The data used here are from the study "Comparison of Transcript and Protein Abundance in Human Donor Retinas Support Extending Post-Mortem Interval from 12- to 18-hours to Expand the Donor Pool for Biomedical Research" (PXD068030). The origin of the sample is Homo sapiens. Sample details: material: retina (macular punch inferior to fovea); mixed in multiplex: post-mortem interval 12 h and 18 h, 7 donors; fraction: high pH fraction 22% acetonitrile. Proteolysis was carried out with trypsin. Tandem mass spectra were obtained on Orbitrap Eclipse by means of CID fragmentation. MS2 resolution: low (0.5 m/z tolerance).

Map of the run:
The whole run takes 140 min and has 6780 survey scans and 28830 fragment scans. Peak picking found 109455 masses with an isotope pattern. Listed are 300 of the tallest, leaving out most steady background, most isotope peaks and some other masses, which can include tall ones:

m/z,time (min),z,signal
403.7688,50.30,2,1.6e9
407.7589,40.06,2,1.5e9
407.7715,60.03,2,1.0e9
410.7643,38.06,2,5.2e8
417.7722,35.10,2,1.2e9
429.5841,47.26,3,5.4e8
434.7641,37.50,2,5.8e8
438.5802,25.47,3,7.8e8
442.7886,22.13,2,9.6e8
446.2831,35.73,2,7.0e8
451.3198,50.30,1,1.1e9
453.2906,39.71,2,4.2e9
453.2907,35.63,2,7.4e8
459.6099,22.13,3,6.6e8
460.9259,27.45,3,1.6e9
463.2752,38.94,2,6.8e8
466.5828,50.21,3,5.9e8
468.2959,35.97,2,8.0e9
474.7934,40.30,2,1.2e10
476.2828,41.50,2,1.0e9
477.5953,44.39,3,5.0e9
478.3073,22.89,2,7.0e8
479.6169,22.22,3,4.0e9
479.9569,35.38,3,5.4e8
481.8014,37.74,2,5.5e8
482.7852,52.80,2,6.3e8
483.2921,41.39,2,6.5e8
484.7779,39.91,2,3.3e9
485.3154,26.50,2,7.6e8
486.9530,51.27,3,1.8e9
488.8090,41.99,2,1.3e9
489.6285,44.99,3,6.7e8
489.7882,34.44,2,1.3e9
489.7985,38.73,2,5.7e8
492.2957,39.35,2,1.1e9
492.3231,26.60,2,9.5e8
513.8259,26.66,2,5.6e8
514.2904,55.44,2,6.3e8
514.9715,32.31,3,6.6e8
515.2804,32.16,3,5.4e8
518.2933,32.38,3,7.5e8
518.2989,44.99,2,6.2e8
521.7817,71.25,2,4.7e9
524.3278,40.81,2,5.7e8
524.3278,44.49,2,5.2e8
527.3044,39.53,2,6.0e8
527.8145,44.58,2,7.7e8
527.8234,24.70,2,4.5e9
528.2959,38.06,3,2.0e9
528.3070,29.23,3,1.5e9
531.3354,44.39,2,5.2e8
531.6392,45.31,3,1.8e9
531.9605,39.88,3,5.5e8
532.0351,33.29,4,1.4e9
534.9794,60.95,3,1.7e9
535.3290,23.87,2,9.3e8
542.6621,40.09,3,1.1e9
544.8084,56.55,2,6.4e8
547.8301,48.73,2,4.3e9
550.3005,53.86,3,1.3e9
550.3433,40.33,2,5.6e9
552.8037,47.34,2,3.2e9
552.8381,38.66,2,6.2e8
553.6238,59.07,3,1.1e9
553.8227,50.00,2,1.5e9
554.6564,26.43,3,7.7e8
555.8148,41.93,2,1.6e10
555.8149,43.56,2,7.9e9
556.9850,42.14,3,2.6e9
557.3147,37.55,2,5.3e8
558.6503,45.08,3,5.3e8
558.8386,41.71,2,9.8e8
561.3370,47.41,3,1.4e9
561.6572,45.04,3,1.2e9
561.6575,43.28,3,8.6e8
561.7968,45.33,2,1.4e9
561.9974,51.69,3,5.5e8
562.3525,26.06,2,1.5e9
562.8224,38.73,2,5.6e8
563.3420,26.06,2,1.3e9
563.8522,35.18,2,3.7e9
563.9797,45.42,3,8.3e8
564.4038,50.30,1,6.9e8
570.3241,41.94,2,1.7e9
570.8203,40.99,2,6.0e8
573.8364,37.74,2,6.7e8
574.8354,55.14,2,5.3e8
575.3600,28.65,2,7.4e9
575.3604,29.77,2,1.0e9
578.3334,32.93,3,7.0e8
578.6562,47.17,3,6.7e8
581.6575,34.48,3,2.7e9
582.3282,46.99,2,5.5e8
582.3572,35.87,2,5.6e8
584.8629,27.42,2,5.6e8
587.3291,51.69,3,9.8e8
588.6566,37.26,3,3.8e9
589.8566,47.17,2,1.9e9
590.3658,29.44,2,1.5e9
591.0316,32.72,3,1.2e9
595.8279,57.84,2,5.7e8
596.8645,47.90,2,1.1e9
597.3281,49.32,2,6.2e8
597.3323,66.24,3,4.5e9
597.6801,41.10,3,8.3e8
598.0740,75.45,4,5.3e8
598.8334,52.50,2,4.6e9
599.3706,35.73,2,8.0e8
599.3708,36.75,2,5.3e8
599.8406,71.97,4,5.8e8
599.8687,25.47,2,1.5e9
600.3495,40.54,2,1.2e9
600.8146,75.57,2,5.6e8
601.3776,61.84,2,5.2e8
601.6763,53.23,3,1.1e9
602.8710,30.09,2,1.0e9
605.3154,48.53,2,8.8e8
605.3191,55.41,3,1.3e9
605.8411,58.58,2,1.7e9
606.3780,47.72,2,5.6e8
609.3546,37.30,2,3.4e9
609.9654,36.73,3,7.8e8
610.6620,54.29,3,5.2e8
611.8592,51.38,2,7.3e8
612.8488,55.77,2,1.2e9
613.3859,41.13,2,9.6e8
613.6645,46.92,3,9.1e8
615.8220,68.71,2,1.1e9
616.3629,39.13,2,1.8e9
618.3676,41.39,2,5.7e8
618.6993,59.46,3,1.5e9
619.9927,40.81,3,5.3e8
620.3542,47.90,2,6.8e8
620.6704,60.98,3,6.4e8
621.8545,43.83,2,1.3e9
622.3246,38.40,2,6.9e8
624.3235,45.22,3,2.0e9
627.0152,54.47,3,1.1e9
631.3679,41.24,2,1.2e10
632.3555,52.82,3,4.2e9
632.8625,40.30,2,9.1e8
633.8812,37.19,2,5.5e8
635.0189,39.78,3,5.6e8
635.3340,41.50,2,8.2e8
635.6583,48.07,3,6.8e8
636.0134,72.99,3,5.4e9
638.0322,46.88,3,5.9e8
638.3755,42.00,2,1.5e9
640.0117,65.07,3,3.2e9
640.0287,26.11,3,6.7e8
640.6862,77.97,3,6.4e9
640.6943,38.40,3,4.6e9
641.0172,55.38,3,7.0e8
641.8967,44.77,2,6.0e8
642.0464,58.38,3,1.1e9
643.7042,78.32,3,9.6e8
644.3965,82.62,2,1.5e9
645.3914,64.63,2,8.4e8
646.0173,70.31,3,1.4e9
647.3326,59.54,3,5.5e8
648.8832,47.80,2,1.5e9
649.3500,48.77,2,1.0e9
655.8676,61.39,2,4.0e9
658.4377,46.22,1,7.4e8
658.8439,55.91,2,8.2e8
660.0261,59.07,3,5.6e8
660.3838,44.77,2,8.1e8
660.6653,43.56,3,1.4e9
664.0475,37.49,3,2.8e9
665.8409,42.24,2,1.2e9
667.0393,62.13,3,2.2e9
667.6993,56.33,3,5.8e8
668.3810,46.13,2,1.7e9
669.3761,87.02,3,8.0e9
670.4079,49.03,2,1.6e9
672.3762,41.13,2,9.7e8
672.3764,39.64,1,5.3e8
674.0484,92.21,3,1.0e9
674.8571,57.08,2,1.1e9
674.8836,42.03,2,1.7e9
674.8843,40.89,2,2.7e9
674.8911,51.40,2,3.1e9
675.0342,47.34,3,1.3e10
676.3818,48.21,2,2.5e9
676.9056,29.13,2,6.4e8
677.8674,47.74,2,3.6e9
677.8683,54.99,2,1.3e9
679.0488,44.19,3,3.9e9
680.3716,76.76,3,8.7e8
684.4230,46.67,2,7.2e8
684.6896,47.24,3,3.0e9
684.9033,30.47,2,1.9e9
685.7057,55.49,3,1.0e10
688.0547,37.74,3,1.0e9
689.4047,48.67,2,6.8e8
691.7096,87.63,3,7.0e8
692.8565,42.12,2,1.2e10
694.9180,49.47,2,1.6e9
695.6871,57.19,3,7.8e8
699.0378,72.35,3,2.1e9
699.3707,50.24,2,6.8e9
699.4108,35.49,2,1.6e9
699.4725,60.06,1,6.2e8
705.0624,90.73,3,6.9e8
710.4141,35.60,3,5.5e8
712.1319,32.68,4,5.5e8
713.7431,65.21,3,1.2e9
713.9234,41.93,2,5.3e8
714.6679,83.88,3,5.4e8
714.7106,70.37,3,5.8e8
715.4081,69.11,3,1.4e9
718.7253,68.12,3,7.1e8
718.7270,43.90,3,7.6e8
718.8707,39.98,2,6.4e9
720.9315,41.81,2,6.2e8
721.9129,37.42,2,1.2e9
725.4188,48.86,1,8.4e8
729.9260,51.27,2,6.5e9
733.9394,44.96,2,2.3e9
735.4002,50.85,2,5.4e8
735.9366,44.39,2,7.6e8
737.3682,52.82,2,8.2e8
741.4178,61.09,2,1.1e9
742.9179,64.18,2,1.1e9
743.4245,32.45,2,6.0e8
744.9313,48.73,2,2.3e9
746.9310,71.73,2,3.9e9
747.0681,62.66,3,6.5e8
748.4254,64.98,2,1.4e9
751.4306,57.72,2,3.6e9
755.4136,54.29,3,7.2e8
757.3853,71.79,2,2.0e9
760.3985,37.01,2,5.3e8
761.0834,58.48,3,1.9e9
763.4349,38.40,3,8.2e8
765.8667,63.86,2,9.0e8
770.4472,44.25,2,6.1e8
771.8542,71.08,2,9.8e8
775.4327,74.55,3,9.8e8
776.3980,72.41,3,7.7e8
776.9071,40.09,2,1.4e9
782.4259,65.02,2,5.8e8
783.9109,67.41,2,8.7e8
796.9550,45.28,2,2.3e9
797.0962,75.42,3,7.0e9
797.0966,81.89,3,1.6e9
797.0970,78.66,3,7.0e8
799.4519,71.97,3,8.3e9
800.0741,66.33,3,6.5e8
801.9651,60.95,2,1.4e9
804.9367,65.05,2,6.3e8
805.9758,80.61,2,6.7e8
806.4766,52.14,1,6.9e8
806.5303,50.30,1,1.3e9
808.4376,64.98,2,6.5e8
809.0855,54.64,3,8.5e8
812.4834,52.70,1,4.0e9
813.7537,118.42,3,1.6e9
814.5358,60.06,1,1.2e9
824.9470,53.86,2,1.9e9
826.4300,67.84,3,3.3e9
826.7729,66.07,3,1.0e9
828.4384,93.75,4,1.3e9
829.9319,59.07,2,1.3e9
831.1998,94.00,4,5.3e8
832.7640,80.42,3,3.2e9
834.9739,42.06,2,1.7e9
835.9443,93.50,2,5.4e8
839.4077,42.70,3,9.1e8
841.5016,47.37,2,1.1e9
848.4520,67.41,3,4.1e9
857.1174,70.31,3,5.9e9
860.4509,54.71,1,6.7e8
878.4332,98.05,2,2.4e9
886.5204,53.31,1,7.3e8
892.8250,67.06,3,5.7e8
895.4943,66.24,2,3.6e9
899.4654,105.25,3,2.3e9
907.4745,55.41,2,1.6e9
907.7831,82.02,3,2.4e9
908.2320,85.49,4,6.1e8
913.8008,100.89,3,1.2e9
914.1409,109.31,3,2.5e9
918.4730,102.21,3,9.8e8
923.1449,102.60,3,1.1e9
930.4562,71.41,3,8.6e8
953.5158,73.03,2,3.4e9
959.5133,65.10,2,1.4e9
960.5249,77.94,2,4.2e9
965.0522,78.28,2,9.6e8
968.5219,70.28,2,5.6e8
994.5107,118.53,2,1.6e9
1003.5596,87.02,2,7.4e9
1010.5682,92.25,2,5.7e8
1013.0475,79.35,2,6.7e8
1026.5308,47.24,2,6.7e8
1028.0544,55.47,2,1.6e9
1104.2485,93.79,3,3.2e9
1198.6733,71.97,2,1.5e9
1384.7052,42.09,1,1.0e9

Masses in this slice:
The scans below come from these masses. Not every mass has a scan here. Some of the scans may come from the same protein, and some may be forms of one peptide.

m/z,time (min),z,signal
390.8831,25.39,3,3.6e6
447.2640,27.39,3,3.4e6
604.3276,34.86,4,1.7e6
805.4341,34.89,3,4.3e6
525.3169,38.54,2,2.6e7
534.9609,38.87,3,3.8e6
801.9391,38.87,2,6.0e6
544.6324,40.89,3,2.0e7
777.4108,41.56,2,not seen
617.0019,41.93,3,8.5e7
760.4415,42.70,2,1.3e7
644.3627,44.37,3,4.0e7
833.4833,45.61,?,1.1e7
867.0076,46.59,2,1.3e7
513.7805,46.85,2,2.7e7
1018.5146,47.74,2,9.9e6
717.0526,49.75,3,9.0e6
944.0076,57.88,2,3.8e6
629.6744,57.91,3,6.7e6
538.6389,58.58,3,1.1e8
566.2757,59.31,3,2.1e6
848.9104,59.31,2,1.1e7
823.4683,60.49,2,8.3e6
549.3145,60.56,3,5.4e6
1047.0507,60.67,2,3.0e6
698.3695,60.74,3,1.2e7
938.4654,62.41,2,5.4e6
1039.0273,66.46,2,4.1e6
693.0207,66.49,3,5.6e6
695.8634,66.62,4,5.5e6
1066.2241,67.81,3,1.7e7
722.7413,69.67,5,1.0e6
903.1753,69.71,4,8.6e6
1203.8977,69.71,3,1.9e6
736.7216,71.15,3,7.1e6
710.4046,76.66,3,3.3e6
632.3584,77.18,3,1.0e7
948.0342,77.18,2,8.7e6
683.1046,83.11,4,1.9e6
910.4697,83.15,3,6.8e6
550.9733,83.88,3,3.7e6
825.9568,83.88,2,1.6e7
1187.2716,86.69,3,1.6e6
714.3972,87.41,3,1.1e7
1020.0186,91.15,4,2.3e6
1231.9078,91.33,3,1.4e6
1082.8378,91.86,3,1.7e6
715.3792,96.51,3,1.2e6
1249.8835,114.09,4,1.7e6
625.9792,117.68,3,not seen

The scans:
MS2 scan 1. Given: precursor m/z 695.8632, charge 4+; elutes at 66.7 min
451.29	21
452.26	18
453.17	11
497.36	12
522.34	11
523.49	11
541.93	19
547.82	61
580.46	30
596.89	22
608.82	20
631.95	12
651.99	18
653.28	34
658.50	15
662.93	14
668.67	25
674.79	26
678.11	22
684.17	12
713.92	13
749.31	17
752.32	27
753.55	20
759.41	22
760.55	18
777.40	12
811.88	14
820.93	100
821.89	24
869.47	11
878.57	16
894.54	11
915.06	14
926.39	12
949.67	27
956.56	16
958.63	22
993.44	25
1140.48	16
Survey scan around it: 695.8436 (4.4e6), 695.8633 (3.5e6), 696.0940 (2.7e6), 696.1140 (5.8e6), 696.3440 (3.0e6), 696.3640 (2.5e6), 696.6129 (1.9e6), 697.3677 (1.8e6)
Best hit: [+304.2071]-LLLDEHGAC[+57.0215]LSAEDSLGAQALHR (highly likely)
From: Ankyrin repeat domain-containing protein 16 (ANKRD16, Q6P6B7)
Peak labels: 752.32 = y7; 678.11 = y13^2; 878.57 = y17^2; 631.95 = y18^3; 759.41 = b4; 541.93 = b7^2; 713.92 = b10^2; 915.06 = b14^2; 958.63 = b15^2; 949.67 = b15-H2O^2

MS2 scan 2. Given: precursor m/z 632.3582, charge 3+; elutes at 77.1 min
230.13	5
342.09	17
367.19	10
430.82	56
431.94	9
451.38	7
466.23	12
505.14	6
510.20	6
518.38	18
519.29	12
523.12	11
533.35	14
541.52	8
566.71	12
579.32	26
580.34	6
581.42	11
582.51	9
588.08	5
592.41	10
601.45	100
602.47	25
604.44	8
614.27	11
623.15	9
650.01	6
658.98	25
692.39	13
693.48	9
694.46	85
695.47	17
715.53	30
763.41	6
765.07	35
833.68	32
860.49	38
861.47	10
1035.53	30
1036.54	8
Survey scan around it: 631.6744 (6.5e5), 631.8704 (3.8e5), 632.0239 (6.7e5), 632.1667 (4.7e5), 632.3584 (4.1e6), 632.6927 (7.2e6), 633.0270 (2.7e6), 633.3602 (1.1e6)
Best hit: [+304.2071]-YILPDEPAIIVHPN (almost certain)
From: Cell division cycle and apoptosis regulator protein 1 (CCAR1, Q8IX12)
Peak labels: 230.13 = y2; 367.19 = y3; 466.23 = y4; 579.32 = y5; 692.39 = y6; 763.41 = y7; 860.49 = y8; 430.82 = y8^2; 601.45 = y11^2; 581.42 = b2; 694.46 = b3; 1035.53 = b6; 518.38 = b6^2; 566.71 = b7^2; 658.98 = b9^2; 715.53 = b10^2; 765.07 = b11^2; 833.68 = b12^2; 592.41 = y11-H2O^2; 650.01 = b9-H2O^2; 580.34 = y5 M+1; 695.47 = b3 M+1; 861.47 = y8 M+1; 1036.54 = b6 M+1

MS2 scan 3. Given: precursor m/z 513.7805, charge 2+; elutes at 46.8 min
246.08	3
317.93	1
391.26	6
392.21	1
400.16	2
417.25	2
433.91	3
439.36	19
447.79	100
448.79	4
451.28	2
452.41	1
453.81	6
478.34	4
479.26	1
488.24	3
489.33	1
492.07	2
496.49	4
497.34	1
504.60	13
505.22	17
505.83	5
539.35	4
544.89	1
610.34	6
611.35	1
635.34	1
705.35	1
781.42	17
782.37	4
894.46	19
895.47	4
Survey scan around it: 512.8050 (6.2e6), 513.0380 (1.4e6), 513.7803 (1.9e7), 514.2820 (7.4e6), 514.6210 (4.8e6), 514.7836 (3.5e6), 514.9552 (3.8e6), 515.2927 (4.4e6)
Best hit: [+304.2071]-SFAGNLN (almost certain)
From: ATP-dependent 6-phosphofructokinase, platelet type (PFKP, Q01813)
Peak labels: 246.08 = y2; 417.25 = y4; 488.24 = y5; 539.35 = b2; 610.34 = b3; 781.42 = b5; 894.46 = b6; 400.16 = y4-NH3; 504.60 = precursor-H2O^2; 489.33 = y5 M+1; 611.35 = b3 M+1; 782.37 = b5 M+1; 895.47 = b6 M+1

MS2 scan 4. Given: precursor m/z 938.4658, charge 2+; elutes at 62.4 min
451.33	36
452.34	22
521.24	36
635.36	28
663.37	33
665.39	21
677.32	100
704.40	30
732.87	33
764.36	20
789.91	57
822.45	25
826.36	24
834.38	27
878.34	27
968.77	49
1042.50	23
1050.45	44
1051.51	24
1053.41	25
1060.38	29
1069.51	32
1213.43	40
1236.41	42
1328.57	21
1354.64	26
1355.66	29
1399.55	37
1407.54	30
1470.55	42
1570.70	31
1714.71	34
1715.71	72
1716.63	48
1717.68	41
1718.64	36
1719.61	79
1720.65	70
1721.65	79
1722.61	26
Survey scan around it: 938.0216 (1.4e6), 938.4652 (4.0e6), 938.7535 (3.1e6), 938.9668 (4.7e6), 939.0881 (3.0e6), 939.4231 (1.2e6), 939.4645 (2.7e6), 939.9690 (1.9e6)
Best hit: [+304.2071]-TAWYSEQASLEMR (almost certain)
From: Isoform 2 of C-terminal-binding protein 2 (CTBP2, P56545-2) (or a close relative)
Peak labels: 834.38 = y7; 1050.45 = y9; 1213.43 = y10; 1399.55 = y11; 1470.55 = y12; 663.37 = b3; 826.36 = b4; 1042.50 = b6; 1328.57 = b9; 1570.70 = b11; 635.36 = a3; 1051.51 = y9 M+1

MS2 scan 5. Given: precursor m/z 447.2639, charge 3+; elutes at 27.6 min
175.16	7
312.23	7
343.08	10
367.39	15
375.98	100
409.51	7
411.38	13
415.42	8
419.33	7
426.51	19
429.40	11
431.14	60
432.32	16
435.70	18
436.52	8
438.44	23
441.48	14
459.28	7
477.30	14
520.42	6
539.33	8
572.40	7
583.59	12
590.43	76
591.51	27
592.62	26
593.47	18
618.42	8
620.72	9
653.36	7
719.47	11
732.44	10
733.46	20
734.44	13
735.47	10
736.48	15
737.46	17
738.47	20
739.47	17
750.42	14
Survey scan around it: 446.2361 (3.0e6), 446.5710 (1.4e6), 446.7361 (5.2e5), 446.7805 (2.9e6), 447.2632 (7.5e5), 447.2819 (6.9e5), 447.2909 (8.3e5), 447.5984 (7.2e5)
Best hit: [+304.2071]-ATLPNQVHR (almost certain)
From: Septin-4 (SEPTIN4, O43236) (or a close relative)
Peak labels: 175.16 = y1; 312.23 = y2; 411.38 = y3; 539.33 = y4; 653.36 = y5; 750.42 = y6; 375.98 = y6^2; 477.30 = b2; 590.43 = b3; 583.59 = b8^2; 459.28 = b2-H2O; 572.40 = b3-H2O; 441.48 = precursor-H2O^3; 591.51 = b3 M+1

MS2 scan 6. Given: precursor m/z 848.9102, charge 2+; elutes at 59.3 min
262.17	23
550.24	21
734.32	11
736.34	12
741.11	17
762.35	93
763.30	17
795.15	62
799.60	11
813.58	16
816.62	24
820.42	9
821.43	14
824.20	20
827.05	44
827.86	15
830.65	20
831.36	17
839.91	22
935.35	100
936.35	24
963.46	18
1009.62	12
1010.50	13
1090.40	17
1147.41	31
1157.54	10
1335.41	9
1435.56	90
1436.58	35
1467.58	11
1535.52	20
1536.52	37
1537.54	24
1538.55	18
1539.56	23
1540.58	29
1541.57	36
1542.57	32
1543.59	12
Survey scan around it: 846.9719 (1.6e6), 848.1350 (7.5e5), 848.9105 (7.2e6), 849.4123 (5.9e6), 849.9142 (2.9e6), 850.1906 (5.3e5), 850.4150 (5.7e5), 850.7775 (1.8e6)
Best hit: [+304.2071]-GSTPDFTFYDSR (almost certain)
From: Isoform 2 of C-terminal-binding protein 2 (CTBP2, P56545-2)
Peak labels: 262.17 = y2; 935.35 = y7; 1147.41 = y9; 1335.41 = y11; 550.24 = b3; 762.35 = b5; 1010.50 = b7; 1157.54 = b8; 1435.56 = b10; 734.32 = a5; 839.91 = precursor-H2O^2; 763.30 = b5 M+1; 936.35 = y7 M+1; 1436.58 = b10 M+1

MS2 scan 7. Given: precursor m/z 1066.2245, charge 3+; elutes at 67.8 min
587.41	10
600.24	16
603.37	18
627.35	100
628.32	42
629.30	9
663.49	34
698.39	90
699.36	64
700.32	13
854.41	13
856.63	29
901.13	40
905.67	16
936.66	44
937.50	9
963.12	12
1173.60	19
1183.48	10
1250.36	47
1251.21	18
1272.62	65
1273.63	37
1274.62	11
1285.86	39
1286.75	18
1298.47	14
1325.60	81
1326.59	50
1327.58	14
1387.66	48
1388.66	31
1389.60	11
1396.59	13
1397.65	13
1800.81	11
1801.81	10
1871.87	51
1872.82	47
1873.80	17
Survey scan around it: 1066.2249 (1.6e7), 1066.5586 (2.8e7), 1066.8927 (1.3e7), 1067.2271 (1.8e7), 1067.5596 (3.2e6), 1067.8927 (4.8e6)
Best hit: [+304.2071]-QVAPTC[+57.0215]LVVDPSSAAAPEGSTGVAPGALNR (highly likely)
From: Isoform 2 of C-terminal-binding protein 2 (CTBP2, P56545-2)
Peak labels: 627.35 = y6; 698.39 = y7; 854.41 = y9; 1325.60 = y14; 663.49 = y14^2; 1396.59 = y15; 905.67 = y20^2; 963.12 = y21^2; 603.37 = b3; 1173.60 = b8; 587.41 = b8^2; 1272.62 = b9; 1387.66 = b10; 1800.81 = b15; 901.13 = b15^2; 1871.87 = b16; 936.66 = b16^2; 1250.36 = b23^2; 1285.86 = b24^2; 856.63 = y19^2 or b14-H2O^2; 628.32 = y6 M+1; 1273.63 = b9 M+1; 1326.59 = y14 M+1; 1388.66 = b10 M+1; 1801.81 = b15 M+1; 1872.82 = b16 M+1

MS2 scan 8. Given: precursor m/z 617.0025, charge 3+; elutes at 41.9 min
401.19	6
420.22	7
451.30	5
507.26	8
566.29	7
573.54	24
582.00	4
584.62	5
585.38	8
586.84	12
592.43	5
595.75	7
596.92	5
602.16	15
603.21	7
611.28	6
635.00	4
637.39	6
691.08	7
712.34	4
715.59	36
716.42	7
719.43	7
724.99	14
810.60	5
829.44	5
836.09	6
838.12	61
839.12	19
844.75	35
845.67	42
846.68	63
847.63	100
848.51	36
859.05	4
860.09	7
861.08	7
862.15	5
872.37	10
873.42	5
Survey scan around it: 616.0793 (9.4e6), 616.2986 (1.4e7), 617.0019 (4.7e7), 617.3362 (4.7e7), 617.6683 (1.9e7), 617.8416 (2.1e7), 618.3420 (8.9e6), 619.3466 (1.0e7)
Best hit: [+304.2071]-DSIVQLC[+57.0215]TARPER (almost certain)
From: cAMP-dependent protein kinase type I-alpha regulatory subunit (PRKAR1A, P10644)
Peak labels: 401.19 = y3; 715.59 = y12^2; 420.22 = b1; 507.26 = b2; 719.43 = b4; 724.99 = b10^2; 838.12 = b12^2; 872.37 = y7-NH3; 592.43 = a3; 873.42 = y7-NH3 M+1

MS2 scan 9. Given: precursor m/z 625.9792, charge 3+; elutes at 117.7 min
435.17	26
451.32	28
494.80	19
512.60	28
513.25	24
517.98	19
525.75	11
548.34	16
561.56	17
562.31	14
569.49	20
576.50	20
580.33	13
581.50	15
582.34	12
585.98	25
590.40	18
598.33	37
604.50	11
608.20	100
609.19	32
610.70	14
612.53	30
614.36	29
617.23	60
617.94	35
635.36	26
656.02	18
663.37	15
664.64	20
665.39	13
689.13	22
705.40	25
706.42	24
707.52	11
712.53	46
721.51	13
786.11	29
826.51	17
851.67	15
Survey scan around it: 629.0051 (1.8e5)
Best hit: [+304.2071]-TAWYSEQASLEMR (almost certain)
From: Isoform 2 of C-terminal-binding protein 2 (CTBP2, P56545-2) (or a close relative)
Peak labels: 435.17 = y3; 548.34 = y4; 635.36 = y5; 525.75 = y9^2; 663.37 = b3; 826.51 = b4; 585.98 = b7^2; 721.51 = b10^2; 786.11 = b11^2; 851.67 = b12^2; 612.53 = b8-H2O^2; 712.53 = b10-H2O^2

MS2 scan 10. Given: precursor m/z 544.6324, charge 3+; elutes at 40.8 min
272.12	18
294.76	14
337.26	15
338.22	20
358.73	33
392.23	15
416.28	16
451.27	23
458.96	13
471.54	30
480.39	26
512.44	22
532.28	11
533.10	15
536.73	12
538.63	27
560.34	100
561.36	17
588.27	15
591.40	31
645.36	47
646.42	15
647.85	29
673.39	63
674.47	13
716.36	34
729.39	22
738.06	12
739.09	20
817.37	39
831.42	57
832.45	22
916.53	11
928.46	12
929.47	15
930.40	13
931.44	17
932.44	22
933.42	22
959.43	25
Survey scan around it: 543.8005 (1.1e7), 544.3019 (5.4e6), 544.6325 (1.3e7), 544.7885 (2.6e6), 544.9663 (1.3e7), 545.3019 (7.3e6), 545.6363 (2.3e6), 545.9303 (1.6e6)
Best hit: [+304.2071]-SPALQDAGHLYR (almost certain)
From: Isoform 2 of C-terminal-binding protein 2 (CTBP2, P56545-2)
Peak labels: 338.22 = y2; 451.27 = y3; 588.27 = y4; 294.76 = y4^2; 645.36 = y5; 716.36 = y6; 358.73 = y6^2; 831.42 = y7; 416.28 = y7^2; 959.43 = y8; 480.39 = y8^2; 536.73 = y9^2; 392.23 = b1; 560.34 = b3; 673.39 = b4; 916.53 = b6; 458.96 = b6^2; 591.40 = b9^2; 647.85 = b10^2; 729.39 = b11^2; 532.28 = a3; 538.63 = precursor-H2O^3; 561.36 = b3 M+1; 646.42 = y5 M+1; 674.47 = b4 M+1; 832.45 = y7 M+1

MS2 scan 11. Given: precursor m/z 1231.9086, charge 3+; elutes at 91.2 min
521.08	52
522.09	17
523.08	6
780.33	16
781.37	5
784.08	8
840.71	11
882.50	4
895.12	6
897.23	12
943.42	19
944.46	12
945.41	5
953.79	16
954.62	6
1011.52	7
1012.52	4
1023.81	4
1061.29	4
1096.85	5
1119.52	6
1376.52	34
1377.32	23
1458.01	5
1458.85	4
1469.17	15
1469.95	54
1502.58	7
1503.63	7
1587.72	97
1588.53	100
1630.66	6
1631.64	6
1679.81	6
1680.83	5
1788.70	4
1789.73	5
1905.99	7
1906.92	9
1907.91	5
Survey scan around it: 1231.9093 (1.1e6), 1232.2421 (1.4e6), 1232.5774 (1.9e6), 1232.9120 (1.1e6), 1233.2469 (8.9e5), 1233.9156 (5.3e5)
Best hit: [+304.2071]-DLAFMEGPESGGAILISAGAGDC[+57.0215]NIYTTDC[+57.0215]QR (highly likely)
From: WD repeat-containing protein 47 (WDR47, O94967)
Peak labels: 780.33 = y6; 943.42 = y7; 1502.58 = y12; 1630.66 = y14; 1788.70 = y16; 895.12 = y16^2; 882.50 = b5; 1011.52 = b6; 1679.81 = b14; 840.71 = b14^2; 897.23 = b15^2; 1905.99 = b16; 953.79 = b16^2; 1061.29 = b19^2; 1096.85 = b20^2; 1376.52 = b25^2; 1119.52 = y21-H2O^2; 781.37 = y6 M+1; 944.46 = y7 M+1; 1012.52 = b6 M+1; 1503.63 = y12 M+1; 1631.64 = y14 M+1; 1680.83 = b14 M+1; 1789.73 = y16 M+1; 1906.92 = b16 M+1

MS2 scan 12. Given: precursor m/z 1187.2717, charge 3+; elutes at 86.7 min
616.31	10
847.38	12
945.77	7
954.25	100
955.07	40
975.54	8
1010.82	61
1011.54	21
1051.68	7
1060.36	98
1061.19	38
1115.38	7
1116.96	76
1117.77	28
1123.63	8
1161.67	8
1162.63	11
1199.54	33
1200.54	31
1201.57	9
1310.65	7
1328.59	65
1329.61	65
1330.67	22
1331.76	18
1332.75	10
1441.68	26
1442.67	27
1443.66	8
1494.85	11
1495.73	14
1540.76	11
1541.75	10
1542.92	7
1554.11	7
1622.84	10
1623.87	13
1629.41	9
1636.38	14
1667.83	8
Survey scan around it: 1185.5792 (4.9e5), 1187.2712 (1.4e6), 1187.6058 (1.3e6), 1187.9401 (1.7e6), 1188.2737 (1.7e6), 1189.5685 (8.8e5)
Best hit: [+304.2071]-LDNTVQDAGLYQGQVLVIEPQNEDGTWPR (highly likely)
From: Ubiquitin carboxyl-terminal hydrolase 4 (USP4, Q13107)
Peak labels: 616.31 = y5; 1199.54 = y10; 1328.59 = y11; 1441.68 = y12; 1540.76 = y13; 1115.38 = y19^2; 847.38 = b5; 975.54 = b6; 1161.67 = b8; 1494.85 = b11; 1622.84 = b12; 954.25 = b15^2; 1010.82 = b16^2; 1060.36 = b17^2; 1116.96 = b18^2; 1310.65 = y11-H2O; 1162.63 = y20-H2O^2; 1200.54 = y10 M+1; 1329.61 = y11 M+1; 1442.67 = y12 M+1; 1541.75 = y13 M+1

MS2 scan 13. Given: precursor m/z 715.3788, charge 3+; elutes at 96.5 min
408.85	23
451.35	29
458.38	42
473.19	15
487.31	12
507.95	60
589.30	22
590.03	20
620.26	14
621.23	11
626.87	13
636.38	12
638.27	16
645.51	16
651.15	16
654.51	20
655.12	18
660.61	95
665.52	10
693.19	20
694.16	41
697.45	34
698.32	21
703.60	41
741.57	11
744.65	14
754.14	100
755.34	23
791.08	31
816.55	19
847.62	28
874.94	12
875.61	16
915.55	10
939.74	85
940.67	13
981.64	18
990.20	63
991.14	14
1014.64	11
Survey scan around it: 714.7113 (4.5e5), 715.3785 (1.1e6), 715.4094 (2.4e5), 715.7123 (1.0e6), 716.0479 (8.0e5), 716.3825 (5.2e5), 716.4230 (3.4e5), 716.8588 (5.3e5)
Best hit: [+304.2071]-GAQAAIVVYDITNQETF (highly likely)
From: Ras-related protein Rab-5B (RAB5B, P61020)
Peak labels: 638.27 = y5; 816.55 = b6; 915.55 = b7; 1014.64 = b8; 507.95 = b8^2; 589.30 = b9^2; 754.14 = b12^2; 874.94 = b14^2; 939.74 = b15^2; 990.20 = b16^2; 620.26 = y5-H2O; 703.60 = b11^2 or b5

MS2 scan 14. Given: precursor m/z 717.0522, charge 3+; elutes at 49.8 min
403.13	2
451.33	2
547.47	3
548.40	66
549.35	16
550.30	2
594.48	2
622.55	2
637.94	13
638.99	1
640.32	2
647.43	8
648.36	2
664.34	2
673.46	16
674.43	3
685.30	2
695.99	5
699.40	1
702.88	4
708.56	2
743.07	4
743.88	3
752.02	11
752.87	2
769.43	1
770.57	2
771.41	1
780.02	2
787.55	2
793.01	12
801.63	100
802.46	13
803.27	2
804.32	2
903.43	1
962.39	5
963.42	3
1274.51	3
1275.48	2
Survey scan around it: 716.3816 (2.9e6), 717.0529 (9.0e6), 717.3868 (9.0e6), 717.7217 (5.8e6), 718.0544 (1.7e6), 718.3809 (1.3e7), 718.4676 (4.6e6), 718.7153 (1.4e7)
Best hit: [+304.2071]-EYYSDPSGAAR[+0.9840]VPK[+304.2071] (about even)
From: Isoform 2 of C-terminal-binding protein 2 (CTBP2, P56545-2), if the peptide is right
Peak labels: 451.33 = y1; 548.40 = y2; 647.43 = y3; 594.48 = y9^2; 962.39 = b5; 1274.51 = b9; 637.94 = b9^2; 673.46 = b10^2; 752.02 = b11^2; 801.63 = b12^2; 787.55 = y4-NH3; 664.34 = b10-H2O^2; 549.35 = y2 M+1; 648.36 = y3 M+1; 963.42 = b5 M+1; 1275.48 = b9 M+1

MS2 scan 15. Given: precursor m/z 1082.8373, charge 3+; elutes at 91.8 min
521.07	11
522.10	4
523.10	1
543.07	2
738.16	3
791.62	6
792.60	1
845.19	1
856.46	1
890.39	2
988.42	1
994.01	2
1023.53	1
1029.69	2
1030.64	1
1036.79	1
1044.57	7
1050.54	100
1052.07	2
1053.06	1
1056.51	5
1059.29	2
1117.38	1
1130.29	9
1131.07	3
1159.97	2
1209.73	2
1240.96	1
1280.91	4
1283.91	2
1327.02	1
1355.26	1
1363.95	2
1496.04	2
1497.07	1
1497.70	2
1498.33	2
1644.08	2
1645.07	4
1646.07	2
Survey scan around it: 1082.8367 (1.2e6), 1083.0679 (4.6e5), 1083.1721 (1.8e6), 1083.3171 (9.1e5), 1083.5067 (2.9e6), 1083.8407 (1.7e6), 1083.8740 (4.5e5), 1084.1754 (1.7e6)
Best hit: [+304.2071]-SQS[+79.9663]WDAAGWYEGPWENAESLRPLGR (about even) / [+304.2071]-S[+79.9663]QSWDAAGWYEGPWENAESLRPLGR (less likely)
From: Isoform 2 of C-terminal-binding protein 2 (CTBP2, P56545-2), if the peptide is right
Peak labels under the best match: 791.62 = y14^2; 1280.91 = y22^2; 1363.95 = y23^2; 890.39 = b5-H3PO4; 1130.29 = y20^2 or b7; 1050.54 = precursor-H3PO4^3

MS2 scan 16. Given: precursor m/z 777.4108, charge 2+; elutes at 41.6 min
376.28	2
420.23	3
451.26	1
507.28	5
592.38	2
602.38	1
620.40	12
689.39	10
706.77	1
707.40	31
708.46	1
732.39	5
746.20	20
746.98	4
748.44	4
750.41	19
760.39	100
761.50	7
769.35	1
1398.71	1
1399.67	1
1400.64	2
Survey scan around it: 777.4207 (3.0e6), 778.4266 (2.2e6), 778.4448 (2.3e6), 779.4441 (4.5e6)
Best hit: unidentified

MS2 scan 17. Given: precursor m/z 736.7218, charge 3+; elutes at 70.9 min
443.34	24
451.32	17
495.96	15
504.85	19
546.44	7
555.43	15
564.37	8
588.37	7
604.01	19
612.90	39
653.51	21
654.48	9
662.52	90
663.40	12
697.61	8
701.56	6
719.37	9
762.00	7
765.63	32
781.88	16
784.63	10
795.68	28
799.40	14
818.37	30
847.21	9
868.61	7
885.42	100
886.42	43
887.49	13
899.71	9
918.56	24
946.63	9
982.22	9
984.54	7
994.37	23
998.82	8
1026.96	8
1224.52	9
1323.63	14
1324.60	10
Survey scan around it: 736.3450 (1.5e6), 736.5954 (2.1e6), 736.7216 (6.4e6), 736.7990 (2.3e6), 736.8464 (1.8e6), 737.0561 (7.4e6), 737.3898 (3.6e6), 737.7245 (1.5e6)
Best hit: [+304.2071]-GLLSDSMTDVPVDTGVAAR (about even)
From: Tumor protein D54 (TPD52L2, O43399), if the peptide is right
Peak labels: 885.42 = y9; 443.34 = y9^2; 984.54 = y10; 588.37 = b3; 504.85 = b7^2; 555.43 = b8^2; 1224.52 = b9; 612.90 = b9^2; 1323.63 = b10; 662.52 = b10^2; 818.37 = b13^2; 868.61 = b14^2; 946.63 = b16^2; 982.22 = b17^2; 604.01 = b9-H2O^2; 653.51 = b10-H2O^2; 886.42 = y9 M+1; 1324.60 = b10 M+1

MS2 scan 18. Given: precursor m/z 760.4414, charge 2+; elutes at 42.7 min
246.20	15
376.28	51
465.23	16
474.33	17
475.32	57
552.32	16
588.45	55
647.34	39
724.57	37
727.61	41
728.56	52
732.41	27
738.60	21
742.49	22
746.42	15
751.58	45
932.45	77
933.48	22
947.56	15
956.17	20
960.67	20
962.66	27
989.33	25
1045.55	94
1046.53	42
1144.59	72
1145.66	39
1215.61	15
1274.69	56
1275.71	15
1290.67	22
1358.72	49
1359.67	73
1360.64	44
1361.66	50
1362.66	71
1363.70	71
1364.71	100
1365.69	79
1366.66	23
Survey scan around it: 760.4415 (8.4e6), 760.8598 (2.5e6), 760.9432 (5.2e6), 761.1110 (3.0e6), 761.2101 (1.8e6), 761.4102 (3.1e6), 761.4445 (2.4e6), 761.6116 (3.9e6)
Best hit: [+304.2071]-AVIGSNTVVEAR (almost certain)
From: Septin-4 (SEPTIN4, O43236)
Peak labels: 246.20 = y2; 474.33 = y4; 932.45 = y9; 1045.55 = y10; 1144.59 = y11; 376.28 = b1; 475.32 = b2; 588.45 = b3; 732.41 = b5; 947.56 = b7; 1274.69 = b10; 751.58 = precursor-H2O^2; 933.48 = y9 M+1; 1275.71 = b10 M+1

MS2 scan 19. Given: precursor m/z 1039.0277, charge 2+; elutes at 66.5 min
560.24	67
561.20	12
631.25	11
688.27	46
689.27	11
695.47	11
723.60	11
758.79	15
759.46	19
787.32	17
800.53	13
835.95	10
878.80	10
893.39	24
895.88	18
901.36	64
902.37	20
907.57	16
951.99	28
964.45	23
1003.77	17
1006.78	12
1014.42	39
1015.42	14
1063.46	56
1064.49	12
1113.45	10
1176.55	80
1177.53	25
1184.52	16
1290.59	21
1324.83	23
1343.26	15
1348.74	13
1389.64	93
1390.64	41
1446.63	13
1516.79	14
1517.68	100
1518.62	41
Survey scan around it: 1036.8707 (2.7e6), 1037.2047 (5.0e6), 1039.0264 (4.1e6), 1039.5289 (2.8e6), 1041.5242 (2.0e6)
Best hit: [+304.2071]-TNC[+57.0215]NVAVINVGAPAAGMN (highly likely)
From: ATP-dependent 6-phosphofructokinase, platelet type (PFKP, Q01813)
Peak labels: 560.24 = y6; 631.25 = y7; 688.27 = y8; 787.32 = y9; 901.36 = y10; 1014.42 = y11; 1113.45 = y12; 1184.52 = y13; 893.39 = b5; 964.45 = b6; 1063.46 = b7; 1176.55 = b8; 1290.59 = b9; 1389.64 = b10; 1446.63 = b11; 1517.68 = b12; 561.20 = y6 M+1; 689.27 = y8 M+1; 902.37 = y10 M+1; 1015.42 = y11 M+1; 1064.49 = b7 M+1; 1177.53 = b8 M+1; 1390.64 = b10 M+1; 1518.62 = b12 M+1

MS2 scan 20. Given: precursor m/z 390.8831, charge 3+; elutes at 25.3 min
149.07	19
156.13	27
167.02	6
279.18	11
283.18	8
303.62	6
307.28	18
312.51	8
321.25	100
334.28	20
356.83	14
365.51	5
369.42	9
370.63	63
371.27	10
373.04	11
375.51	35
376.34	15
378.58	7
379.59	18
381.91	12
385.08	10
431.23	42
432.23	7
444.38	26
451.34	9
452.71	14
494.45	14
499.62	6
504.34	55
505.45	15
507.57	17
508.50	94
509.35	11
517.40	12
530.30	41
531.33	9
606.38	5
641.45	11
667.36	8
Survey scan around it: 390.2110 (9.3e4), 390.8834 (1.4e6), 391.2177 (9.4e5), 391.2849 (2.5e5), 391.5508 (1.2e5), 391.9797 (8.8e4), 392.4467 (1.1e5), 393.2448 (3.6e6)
Best hit: unidentified

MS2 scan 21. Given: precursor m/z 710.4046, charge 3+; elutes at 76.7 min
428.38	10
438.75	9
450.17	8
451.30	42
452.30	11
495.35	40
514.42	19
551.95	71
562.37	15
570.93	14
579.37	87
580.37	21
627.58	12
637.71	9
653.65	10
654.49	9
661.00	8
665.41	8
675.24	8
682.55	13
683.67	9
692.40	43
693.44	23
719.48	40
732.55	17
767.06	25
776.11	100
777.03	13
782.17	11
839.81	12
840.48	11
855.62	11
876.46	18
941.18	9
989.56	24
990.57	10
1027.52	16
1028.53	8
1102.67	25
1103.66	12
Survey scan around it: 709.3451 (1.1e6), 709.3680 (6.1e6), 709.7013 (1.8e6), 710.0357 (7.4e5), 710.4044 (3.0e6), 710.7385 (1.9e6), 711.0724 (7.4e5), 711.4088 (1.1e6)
Best hit: [+304.2071]-EEALELIN[+0.9840]GYIQK[+304.2071] (almost certain)
From: Peptidyl-prolyl cis-trans isomerase NIMA-interacting 1 (PIN1, Q13526)
Peak labels: 451.30 = y1; 579.37 = y2; 692.40 = y3; 855.62 = y4; 428.38 = y4^2; 1027.52 = y6; 514.42 = y6^2; 570.93 = y7^2; 627.58 = y8^2; 876.46 = b5; 989.56 = b6; 495.35 = b6^2; 1102.67 = b7; 551.95 = b7^2; 637.71 = b9^2; 719.48 = b10^2; 776.11 = b11^2; 767.06 = b11-H2O^2; 452.30 = y1 M+1; 580.37 = y2 M+1; 693.44 = y3 M+1; 990.57 = b6 M+1; 1028.53 = y6 M+1; 1103.66 = b7 M+1

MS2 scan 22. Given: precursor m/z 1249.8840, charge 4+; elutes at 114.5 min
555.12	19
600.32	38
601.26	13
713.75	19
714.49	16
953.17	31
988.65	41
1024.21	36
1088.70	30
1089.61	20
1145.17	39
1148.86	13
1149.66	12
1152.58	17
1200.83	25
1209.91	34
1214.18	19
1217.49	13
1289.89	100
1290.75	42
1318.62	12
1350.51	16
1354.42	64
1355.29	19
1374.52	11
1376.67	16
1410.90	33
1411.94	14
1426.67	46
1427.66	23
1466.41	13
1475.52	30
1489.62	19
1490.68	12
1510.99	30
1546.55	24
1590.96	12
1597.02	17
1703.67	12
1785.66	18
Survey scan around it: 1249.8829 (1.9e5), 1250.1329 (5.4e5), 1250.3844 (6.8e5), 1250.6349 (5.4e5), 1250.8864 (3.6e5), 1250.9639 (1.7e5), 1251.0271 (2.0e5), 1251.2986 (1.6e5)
Best hit: unknown

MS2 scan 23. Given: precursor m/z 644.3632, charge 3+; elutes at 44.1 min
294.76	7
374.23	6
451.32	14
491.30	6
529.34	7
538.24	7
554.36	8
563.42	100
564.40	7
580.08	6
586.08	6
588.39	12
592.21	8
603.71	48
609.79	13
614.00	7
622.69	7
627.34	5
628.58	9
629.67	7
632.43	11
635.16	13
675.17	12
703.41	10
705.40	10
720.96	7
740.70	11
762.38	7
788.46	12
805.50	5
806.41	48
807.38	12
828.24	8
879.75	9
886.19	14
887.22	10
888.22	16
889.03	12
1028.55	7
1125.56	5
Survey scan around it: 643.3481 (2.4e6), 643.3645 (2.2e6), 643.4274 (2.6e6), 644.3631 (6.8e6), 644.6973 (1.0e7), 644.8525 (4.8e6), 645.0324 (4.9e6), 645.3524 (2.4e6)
Best hit: [+304.2071]-ADTLTPPEVDHK[+304.2071] (almost certain)
From: Septin-4 (SEPTIN4, O43236)
Peak labels: 451.32 = y1; 588.39 = y2; 294.76 = y2^2; 703.41 = y3; 1028.55 = y6; 1125.56 = y7; 563.42 = y7^2; 614.00 = y8^2; 720.96 = y10^2; 491.30 = b2; 592.21 = b3; 705.40 = b4; 806.41 = b5; 740.70 = b11^2; 554.36 = y7-H2O^2; 788.46 = b5-H2O; 807.38 = b5 M+1

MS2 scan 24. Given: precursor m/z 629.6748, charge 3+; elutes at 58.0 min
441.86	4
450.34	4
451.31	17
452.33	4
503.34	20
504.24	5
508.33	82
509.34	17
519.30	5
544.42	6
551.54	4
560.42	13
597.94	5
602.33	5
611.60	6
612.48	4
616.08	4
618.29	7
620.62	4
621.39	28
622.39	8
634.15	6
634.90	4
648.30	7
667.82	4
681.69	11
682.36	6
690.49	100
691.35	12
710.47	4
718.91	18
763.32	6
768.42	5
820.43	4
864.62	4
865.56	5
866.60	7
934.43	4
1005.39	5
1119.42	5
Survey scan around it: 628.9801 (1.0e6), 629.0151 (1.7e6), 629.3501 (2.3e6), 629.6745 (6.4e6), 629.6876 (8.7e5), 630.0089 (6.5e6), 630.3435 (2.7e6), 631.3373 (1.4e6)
Best hit: [+304.2071]-DVEDGNANFLGK[+304.2071] (almost certain)
From: Guanylate cyclase soluble subunit alpha-1 (GUCY1A1, Q02108)
Peak labels: 451.31 = y1; 508.33 = y2; 621.39 = y3; 768.42 = y4; 441.86 = y5^2; 519.30 = b2; 648.30 = b3; 763.32 = b4; 820.43 = b5; 934.43 = b6; 1005.39 = b7; 503.34 = b7^2; 1119.42 = b8; 560.42 = b8^2; 690.49 = b10^2; 718.91 = b11^2; 681.69 = b10-H2O^2 or b10-NH3^2; 452.33 = y1 M+1; 509.34 = y2 M+1; 622.39 = y3 M+1

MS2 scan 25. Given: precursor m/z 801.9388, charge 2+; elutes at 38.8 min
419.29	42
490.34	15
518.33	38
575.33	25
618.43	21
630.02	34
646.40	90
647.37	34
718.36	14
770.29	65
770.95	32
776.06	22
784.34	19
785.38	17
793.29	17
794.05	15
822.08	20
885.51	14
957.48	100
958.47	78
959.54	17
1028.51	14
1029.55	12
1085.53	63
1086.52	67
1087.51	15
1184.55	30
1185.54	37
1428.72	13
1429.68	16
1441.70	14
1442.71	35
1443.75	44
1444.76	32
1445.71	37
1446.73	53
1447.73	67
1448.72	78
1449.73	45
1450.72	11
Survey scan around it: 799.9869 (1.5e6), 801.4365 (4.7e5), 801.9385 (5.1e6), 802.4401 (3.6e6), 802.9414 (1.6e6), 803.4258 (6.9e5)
Best hit: [+304.2071]-NVGAPAAGMNAAVR (highly likely)
From: ATP-dependent 6-phosphofructokinase, platelet type (PFKP, Q01813) (or a close relative)
Peak labels: 718.36 = y7; 957.48 = y10; 1028.51 = y11; 1085.53 = y12; 1184.55 = y13; 419.29 = b1; 518.33 = b2; 575.33 = b3; 646.40 = b4; 885.51 = b7; 1428.72 = b13; 490.34 = a2; 618.43 = a4; 647.37 = b4 M+1; 958.47 = y10 M+1

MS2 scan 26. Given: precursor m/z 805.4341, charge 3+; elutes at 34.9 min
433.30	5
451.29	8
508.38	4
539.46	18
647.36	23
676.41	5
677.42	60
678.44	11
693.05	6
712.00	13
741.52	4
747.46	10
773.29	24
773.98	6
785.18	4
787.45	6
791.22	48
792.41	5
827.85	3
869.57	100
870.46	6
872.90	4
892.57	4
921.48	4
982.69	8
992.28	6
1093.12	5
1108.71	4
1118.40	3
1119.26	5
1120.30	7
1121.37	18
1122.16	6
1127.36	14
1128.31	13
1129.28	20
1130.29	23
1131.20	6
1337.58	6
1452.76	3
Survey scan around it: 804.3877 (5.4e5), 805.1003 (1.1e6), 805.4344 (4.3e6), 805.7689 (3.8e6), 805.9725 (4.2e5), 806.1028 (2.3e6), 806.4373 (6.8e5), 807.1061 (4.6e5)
Best hit: [+304.2071]-QK[+304.2071]PDTDEAEDPEK[+304.2071] (almost certain)
From: Probable ATP-dependent RNA helicase DDX23 (DDX23, Q9BUQ8)
Peak labels: 451.29 = y1; 677.42 = y3; 921.48 = y5; 992.28 = y6; 1121.37 = y7; 1337.58 = y9; 1452.76 = y10; 539.46 = b4^2; 647.36 = b6^2; 712.00 = b7^2; 747.46 = b8^2; 869.57 = b10^2; 678.44 = y3 M+1

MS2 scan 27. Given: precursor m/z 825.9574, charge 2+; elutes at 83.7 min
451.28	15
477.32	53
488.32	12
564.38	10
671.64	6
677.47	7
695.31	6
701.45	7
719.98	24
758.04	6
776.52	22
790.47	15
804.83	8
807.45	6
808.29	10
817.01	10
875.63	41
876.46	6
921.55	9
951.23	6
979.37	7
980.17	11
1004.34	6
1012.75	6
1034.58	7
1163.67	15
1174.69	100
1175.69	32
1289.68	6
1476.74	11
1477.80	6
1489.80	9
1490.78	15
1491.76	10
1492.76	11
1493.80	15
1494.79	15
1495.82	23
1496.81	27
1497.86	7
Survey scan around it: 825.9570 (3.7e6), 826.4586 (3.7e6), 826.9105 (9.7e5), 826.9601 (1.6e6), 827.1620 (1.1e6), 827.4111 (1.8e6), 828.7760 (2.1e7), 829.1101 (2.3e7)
Best hit: [+304.2071]-GN[+0.9840]SIIMLEALER (almost certain)
From: Putative small nuclear ribonucleoprotein G-like protein 15 (SNRPGP15, A8MWD9) (or a close relative)
Peak labels: 488.32 = y4; 1174.69 = y10; 1289.68 = y11; 477.32 = b2; 564.38 = b3; 677.47 = b4; 790.47 = b5; 921.55 = b6; 1034.58 = b7; 1163.67 = b8; 1476.74 = b11; 817.01 = precursor-H2O^2; 1175.69 = y10 M+1; 1477.80 = b11 M+1

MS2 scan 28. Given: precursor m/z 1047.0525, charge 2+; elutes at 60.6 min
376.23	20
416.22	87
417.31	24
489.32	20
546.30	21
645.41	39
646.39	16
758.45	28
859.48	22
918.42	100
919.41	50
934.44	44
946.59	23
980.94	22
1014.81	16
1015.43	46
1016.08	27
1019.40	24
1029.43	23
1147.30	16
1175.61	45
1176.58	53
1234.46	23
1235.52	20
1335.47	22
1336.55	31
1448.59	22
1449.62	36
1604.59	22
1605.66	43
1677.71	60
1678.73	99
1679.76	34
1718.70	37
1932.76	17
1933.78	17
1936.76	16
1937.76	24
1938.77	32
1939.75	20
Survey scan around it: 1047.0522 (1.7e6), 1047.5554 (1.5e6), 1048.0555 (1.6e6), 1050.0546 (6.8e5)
Best hit: [+304.2071]-AIGVLTSGGDAQGMN[+0.9840]AAVR (almost certain)
From: ATP-dependent 6-phosphofructokinase, platelet type (PFKP, Q01813) (or a close relative)
Peak labels: 416.22 = y4; 918.42 = y9; 1147.30 = y12; 1234.46 = y13; 1335.47 = y14; 1448.59 = y15; 1604.59 = y17; 376.23 = b1; 489.32 = b2; 546.30 = b3; 645.41 = b4; 758.45 = b5; 859.48 = b6; 946.59 = b7; 1175.61 = b10; 1677.71 = b15; 417.31 = y4 M+1; 646.39 = b4 M+1; 919.41 = y9 M+1; 1235.52 = y13 M+1

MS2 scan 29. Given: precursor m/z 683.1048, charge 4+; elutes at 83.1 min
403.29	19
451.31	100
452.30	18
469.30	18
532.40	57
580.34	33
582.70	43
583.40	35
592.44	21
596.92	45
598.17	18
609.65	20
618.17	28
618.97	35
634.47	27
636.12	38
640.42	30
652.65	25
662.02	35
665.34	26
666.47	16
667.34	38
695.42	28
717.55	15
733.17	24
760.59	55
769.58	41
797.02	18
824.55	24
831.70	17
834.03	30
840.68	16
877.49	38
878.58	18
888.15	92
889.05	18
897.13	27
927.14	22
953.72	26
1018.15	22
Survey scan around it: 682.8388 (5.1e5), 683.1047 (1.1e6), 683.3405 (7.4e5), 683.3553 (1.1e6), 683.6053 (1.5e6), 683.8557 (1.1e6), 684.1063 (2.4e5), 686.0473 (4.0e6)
Best hit: [+304.2071]-AEVC[+57.0215]LWESQGQSILEDEK[+304.2071] (almost certain)
From: Metabotropic glycine receptor (GPR158, Q5T848)
Peak labels: 451.31 = y1; 580.34 = y2; 695.42 = y3; 824.55 = y4; 469.30 = y5^2; 662.02 = y9^2; 769.58 = y11^2; 834.03 = y12^2; 927.14 = y13^2; 877.49 = b5; 733.17 = b10^2; 797.02 = b11^2; 840.68 = b12^2; 897.13 = b13^2; 953.72 = b14^2; 1018.15 = b15^2; 888.15 = b13-H2O^2; 452.30 = y1 M+1; 878.58 = b5 M+1

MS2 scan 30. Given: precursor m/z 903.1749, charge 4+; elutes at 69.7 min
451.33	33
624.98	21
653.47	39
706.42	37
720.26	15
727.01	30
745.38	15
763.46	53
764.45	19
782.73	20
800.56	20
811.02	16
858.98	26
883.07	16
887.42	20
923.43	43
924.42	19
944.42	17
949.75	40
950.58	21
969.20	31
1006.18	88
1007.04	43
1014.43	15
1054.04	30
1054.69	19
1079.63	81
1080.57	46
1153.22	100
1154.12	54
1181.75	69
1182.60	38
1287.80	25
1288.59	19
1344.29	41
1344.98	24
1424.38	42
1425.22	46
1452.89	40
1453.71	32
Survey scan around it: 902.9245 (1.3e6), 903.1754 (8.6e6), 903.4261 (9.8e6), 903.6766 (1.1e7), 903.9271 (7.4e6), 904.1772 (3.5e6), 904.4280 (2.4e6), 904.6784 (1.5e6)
Best hit: [+304.2071]-SLDQTDMHGDSEYNIM[+15.9949]FGPDIC[+57.0215]GPGTK[+304.2071] (highly likely)
From: Calreticulin (CALR, P27797)
Peak labels: 451.33 = y1; 706.42 = y4; 763.46 = y5; 923.43 = y6; 624.98 = y9^2; 653.47 = y10^2; 727.01 = y11^2; 800.56 = y12^2; 883.07 = y21^3; 811.02 = b12^2; 949.75 = b14^2; 1006.18 = b15^2; 1079.63 = b16^2; 1153.22 = b17^2; 1181.75 = b18^2; 1287.80 = b20^2; 1344.29 = b21^2; 1424.38 = b22^2; 745.38 = y5-H2O; 1452.89 = y11 or b23^2; 764.45 = y5 M+1; 924.42 = y6 M+1

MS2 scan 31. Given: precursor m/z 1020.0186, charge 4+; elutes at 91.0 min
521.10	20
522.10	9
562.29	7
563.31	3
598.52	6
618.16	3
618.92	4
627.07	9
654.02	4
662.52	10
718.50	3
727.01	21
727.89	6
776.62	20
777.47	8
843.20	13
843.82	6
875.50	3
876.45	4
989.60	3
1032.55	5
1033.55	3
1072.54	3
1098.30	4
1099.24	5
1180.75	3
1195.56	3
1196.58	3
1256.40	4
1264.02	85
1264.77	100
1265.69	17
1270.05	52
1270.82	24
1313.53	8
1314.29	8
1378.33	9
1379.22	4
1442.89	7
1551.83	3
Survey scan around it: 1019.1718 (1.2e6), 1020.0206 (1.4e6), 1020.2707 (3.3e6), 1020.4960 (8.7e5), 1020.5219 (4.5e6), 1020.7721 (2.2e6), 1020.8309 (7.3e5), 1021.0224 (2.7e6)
Best hit: [+304.2071]-EQ[+0.9840]PDTRYGAEVPAYPLSQVFSDISERPIDPAPAR (more likely than not) / [+304.2071]-EQPDTR[+0.9840]YGAEVPAYPLSQVFSDISERPIDPAPAR (less likely)
From: Isoform 2 of C-terminal-binding protein 2 (CTBP2, P56545-2), if the peptide is right
Peak labels under the best match: 1098.30 = y20^2; 1264.02 = y23^2; 843.20 = y23^3; 1313.53 = y24^2; 876.45 = b5; 1032.55 = b6; 1195.56 = b7; 598.52 = b7^2; 627.07 = b8^2; 727.01 = b10^2; 1551.83 = b11; 776.62 = b11^2; 662.52 = b9^2 or y18^3; 1033.55 = b6 M+1; 1196.58 = b7 M+1

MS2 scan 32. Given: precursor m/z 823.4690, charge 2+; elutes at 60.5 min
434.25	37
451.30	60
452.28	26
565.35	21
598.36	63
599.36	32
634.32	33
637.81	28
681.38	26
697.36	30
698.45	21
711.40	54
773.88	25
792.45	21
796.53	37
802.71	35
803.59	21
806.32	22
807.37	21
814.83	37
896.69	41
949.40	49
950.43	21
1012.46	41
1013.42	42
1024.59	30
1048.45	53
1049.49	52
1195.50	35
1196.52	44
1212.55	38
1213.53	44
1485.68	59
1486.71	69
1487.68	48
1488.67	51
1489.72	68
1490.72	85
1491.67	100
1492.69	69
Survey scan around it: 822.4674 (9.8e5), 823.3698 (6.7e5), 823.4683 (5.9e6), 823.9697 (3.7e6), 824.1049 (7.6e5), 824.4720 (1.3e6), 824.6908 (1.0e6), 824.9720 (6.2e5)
Best hit: [+304.2071]-ESLGEEVFK[+304.2071] (almost certain)
From: Guanylate cyclase soluble subunit alpha-1 (GUCY1A1, Q02108)
Peak labels: 451.30 = y1; 598.36 = y2; 697.36 = y3; 1012.46 = y6; 1212.55 = y8; 434.25 = b1; 634.32 = b3; 949.40 = b6; 1048.45 = b7; 1195.50 = b8; 792.45 = a5; 599.36 = y2 M+1; 950.43 = b6 M+1

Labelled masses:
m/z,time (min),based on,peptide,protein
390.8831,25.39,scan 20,unlabelled,-
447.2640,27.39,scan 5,[+304.2071]-ATLPNQVHR,SEPTIN4 (or a close relative)
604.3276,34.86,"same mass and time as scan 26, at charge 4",[+304.2071]-QK[+304.2071]PDTDEAEDPEK[+304.2071],DDX23
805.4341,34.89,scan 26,[+304.2071]-QK[+304.2071]PDTDEAEDPEK[+304.2071],DDX23
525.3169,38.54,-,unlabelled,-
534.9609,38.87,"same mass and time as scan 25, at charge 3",[+304.2071]-NVGAPAAGMNAAVR,PFKP (or a close relative)
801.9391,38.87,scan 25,[+304.2071]-NVGAPAAGMNAAVR,PFKP (or a close relative)
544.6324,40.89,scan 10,[+304.2071]-SPALQDAGHLYR,CTBP2
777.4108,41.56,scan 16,unlabelled,-
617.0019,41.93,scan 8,[+304.2071]-DSIVQLC[+57.0215]TARPER,PRKAR1A
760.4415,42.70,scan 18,[+304.2071]-AVIGSNTVVEAR,SEPTIN4
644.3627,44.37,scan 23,[+304.2071]-ADTLTPPEVDHK[+304.2071],SEPTIN4
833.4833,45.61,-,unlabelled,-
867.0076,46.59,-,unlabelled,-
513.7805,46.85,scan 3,[+304.2071]-SFAGNLN,PFKP
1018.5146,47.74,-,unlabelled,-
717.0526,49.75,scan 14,[+304.2071]-EYYSDPSGAAR[+0.9840]VPK[+304.2071] (only a guess),"CTBP2, if the peptide is right"
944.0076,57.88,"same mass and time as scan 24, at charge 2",[+304.2071]-DVEDGNANFLGK[+304.2071],GUCY1A1
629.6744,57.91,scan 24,[+304.2071]-DVEDGNANFLGK[+304.2071],GUCY1A1
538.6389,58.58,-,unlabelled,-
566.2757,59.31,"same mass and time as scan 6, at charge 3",[+304.2071]-GSTPDFTFYDSR,CTBP2
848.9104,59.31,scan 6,[+304.2071]-GSTPDFTFYDSR,CTBP2
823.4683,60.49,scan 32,[+304.2071]-ESLGEEVFK[+304.2071],GUCY1A1
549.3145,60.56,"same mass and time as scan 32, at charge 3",[+304.2071]-ESLGEEVFK[+304.2071],GUCY1A1
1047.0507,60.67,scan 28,[+304.2071]-AIGVLTSGGDAQGMN[+0.9840]AAVR,PFKP (or a close relative)
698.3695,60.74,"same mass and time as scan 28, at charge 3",[+304.2071]-AIGVLTSGGDAQGMN[+0.9840]AAVR,PFKP (or a close relative)
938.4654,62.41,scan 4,[+304.2071]-TAWYSEQASLEMR,CTBP2 (or a close relative)
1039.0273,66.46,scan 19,[+304.2071]-TNC[+57.0215]NVAVINVGAPAAGMN,PFKP
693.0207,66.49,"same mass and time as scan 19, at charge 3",[+304.2071]-TNC[+57.0215]NVAVINVGAPAAGMN,PFKP
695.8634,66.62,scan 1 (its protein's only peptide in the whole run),[+304.2071]-LLLDEHGAC[+57.0215]LSAEDSLGAQALHR,ANKRD16 (rests on one peptide)
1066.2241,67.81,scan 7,[+304.2071]-QVAPTC[+57.0215]LVVDPSSAAAPEGSTGVAPGALNR,CTBP2
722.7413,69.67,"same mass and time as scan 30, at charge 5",[+304.2071]-SLDQTDMHGDSEYNIM[+15.9949]FGPDIC[+57.0215]GPGTK[+304.2071],CALR
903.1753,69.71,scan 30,[+304.2071]-SLDQTDMHGDSEYNIM[+15.9949]FGPDIC[+57.0215]GPGTK[+304.2071],CALR
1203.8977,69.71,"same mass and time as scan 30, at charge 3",[+304.2071]-SLDQTDMHGDSEYNIM[+15.9949]FGPDIC[+57.0215]GPGTK[+304.2071],CALR
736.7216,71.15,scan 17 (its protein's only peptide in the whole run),[+304.2071]-GLLSDSMTDVPVDTGVAAR (uncertain),"TPD52L2, if the peptide is right (rests on one peptide)"
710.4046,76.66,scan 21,[+304.2071]-EEALELIN[+0.9840]GYIQK[+304.2071],PIN1
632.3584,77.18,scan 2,[+304.2071]-YILPDEPAIIVHPN,CCAR1
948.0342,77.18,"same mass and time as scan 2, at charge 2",[+304.2071]-YILPDEPAIIVHPN,CCAR1
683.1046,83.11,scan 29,[+304.2071]-AEVC[+57.0215]LWESQGQSILEDEK[+304.2071],GPR158
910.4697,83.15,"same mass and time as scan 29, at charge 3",[+304.2071]-AEVC[+57.0215]LWESQGQSILEDEK[+304.2071],GPR158
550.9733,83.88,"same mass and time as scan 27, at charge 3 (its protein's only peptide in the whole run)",[+304.2071]-GN[+0.9840]SIIMLEALER,SNRPGP15 (or a close relative) (rests on one peptide)
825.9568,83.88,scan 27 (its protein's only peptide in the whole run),[+304.2071]-GN[+0.9840]SIIMLEALER,SNRPGP15 (or a close relative) (rests on one peptide)
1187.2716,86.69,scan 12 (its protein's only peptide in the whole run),[+304.2071]-LDNTVQDAGLYQGQVLVIEPQNEDGTWPR,USP4 (rests on one peptide)
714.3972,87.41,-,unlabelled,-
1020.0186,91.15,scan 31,[+304.2071]-EQ[+0.9840]PDTRYGAEVPAYPLSQVFSDISERPIDPAPAR (uncertain),"CTBP2, if the peptide is right"
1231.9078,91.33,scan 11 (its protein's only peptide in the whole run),[+304.2071]-DLAFMEGPESGGAILISAGAGDC[+57.0215]NIYTTDC[+57.0215]QR,WDR47 (rests on one peptide)
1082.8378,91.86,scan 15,[+304.2071]-SQS[+79.9663]WDAAGWYEGPWENAESLRPLGR (uncertain),"CTBP2, if the peptide is right"
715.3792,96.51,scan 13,[+304.2071]-GAQAAIVVYDITNQETF,RAB5B
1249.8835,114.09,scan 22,unlabelled,-
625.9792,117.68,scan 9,[+304.2071]-TAWYSEQASLEMR,CTBP2 (or a close relative)

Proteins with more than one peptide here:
- Scans 3, 19, 25 and 28: 4 peptides of ATP-dependent 6-phosphofructokinase, platelet type (PFKP, Q01813). These scans cover residues 26-44, 386-392 and 409-430 of its 784 residues. 2 of the peptides could also come from a close relative.
- Scans 4, 6, 7, 9 and 10: 4 peptides of Isoform 2 of C-terminal-binding protein 2 (CTBP2, P56545-2). These scans cover residues 84-95, 155-166, 226-255 and 862-874 of its 985 residues. 1 of the peptides could also come from a close relative. Scans 14, 15 and 31 may belong here too.
- Scans 5, 18 and 23: 3 peptides of Septin-4 (SEPTIN4, O43236). These scans cover residues 128-136, 291-302 and 345-356 of its 478 residues. 1 of the peptides could also come from a close relative.
- Scans 24 and 32: 2 peptides of Guanylate cyclase soluble subunit alpha-1 (GUCY1A1, Q02108). These scans cover residues 134-142 and 674-685 of its 690 residues.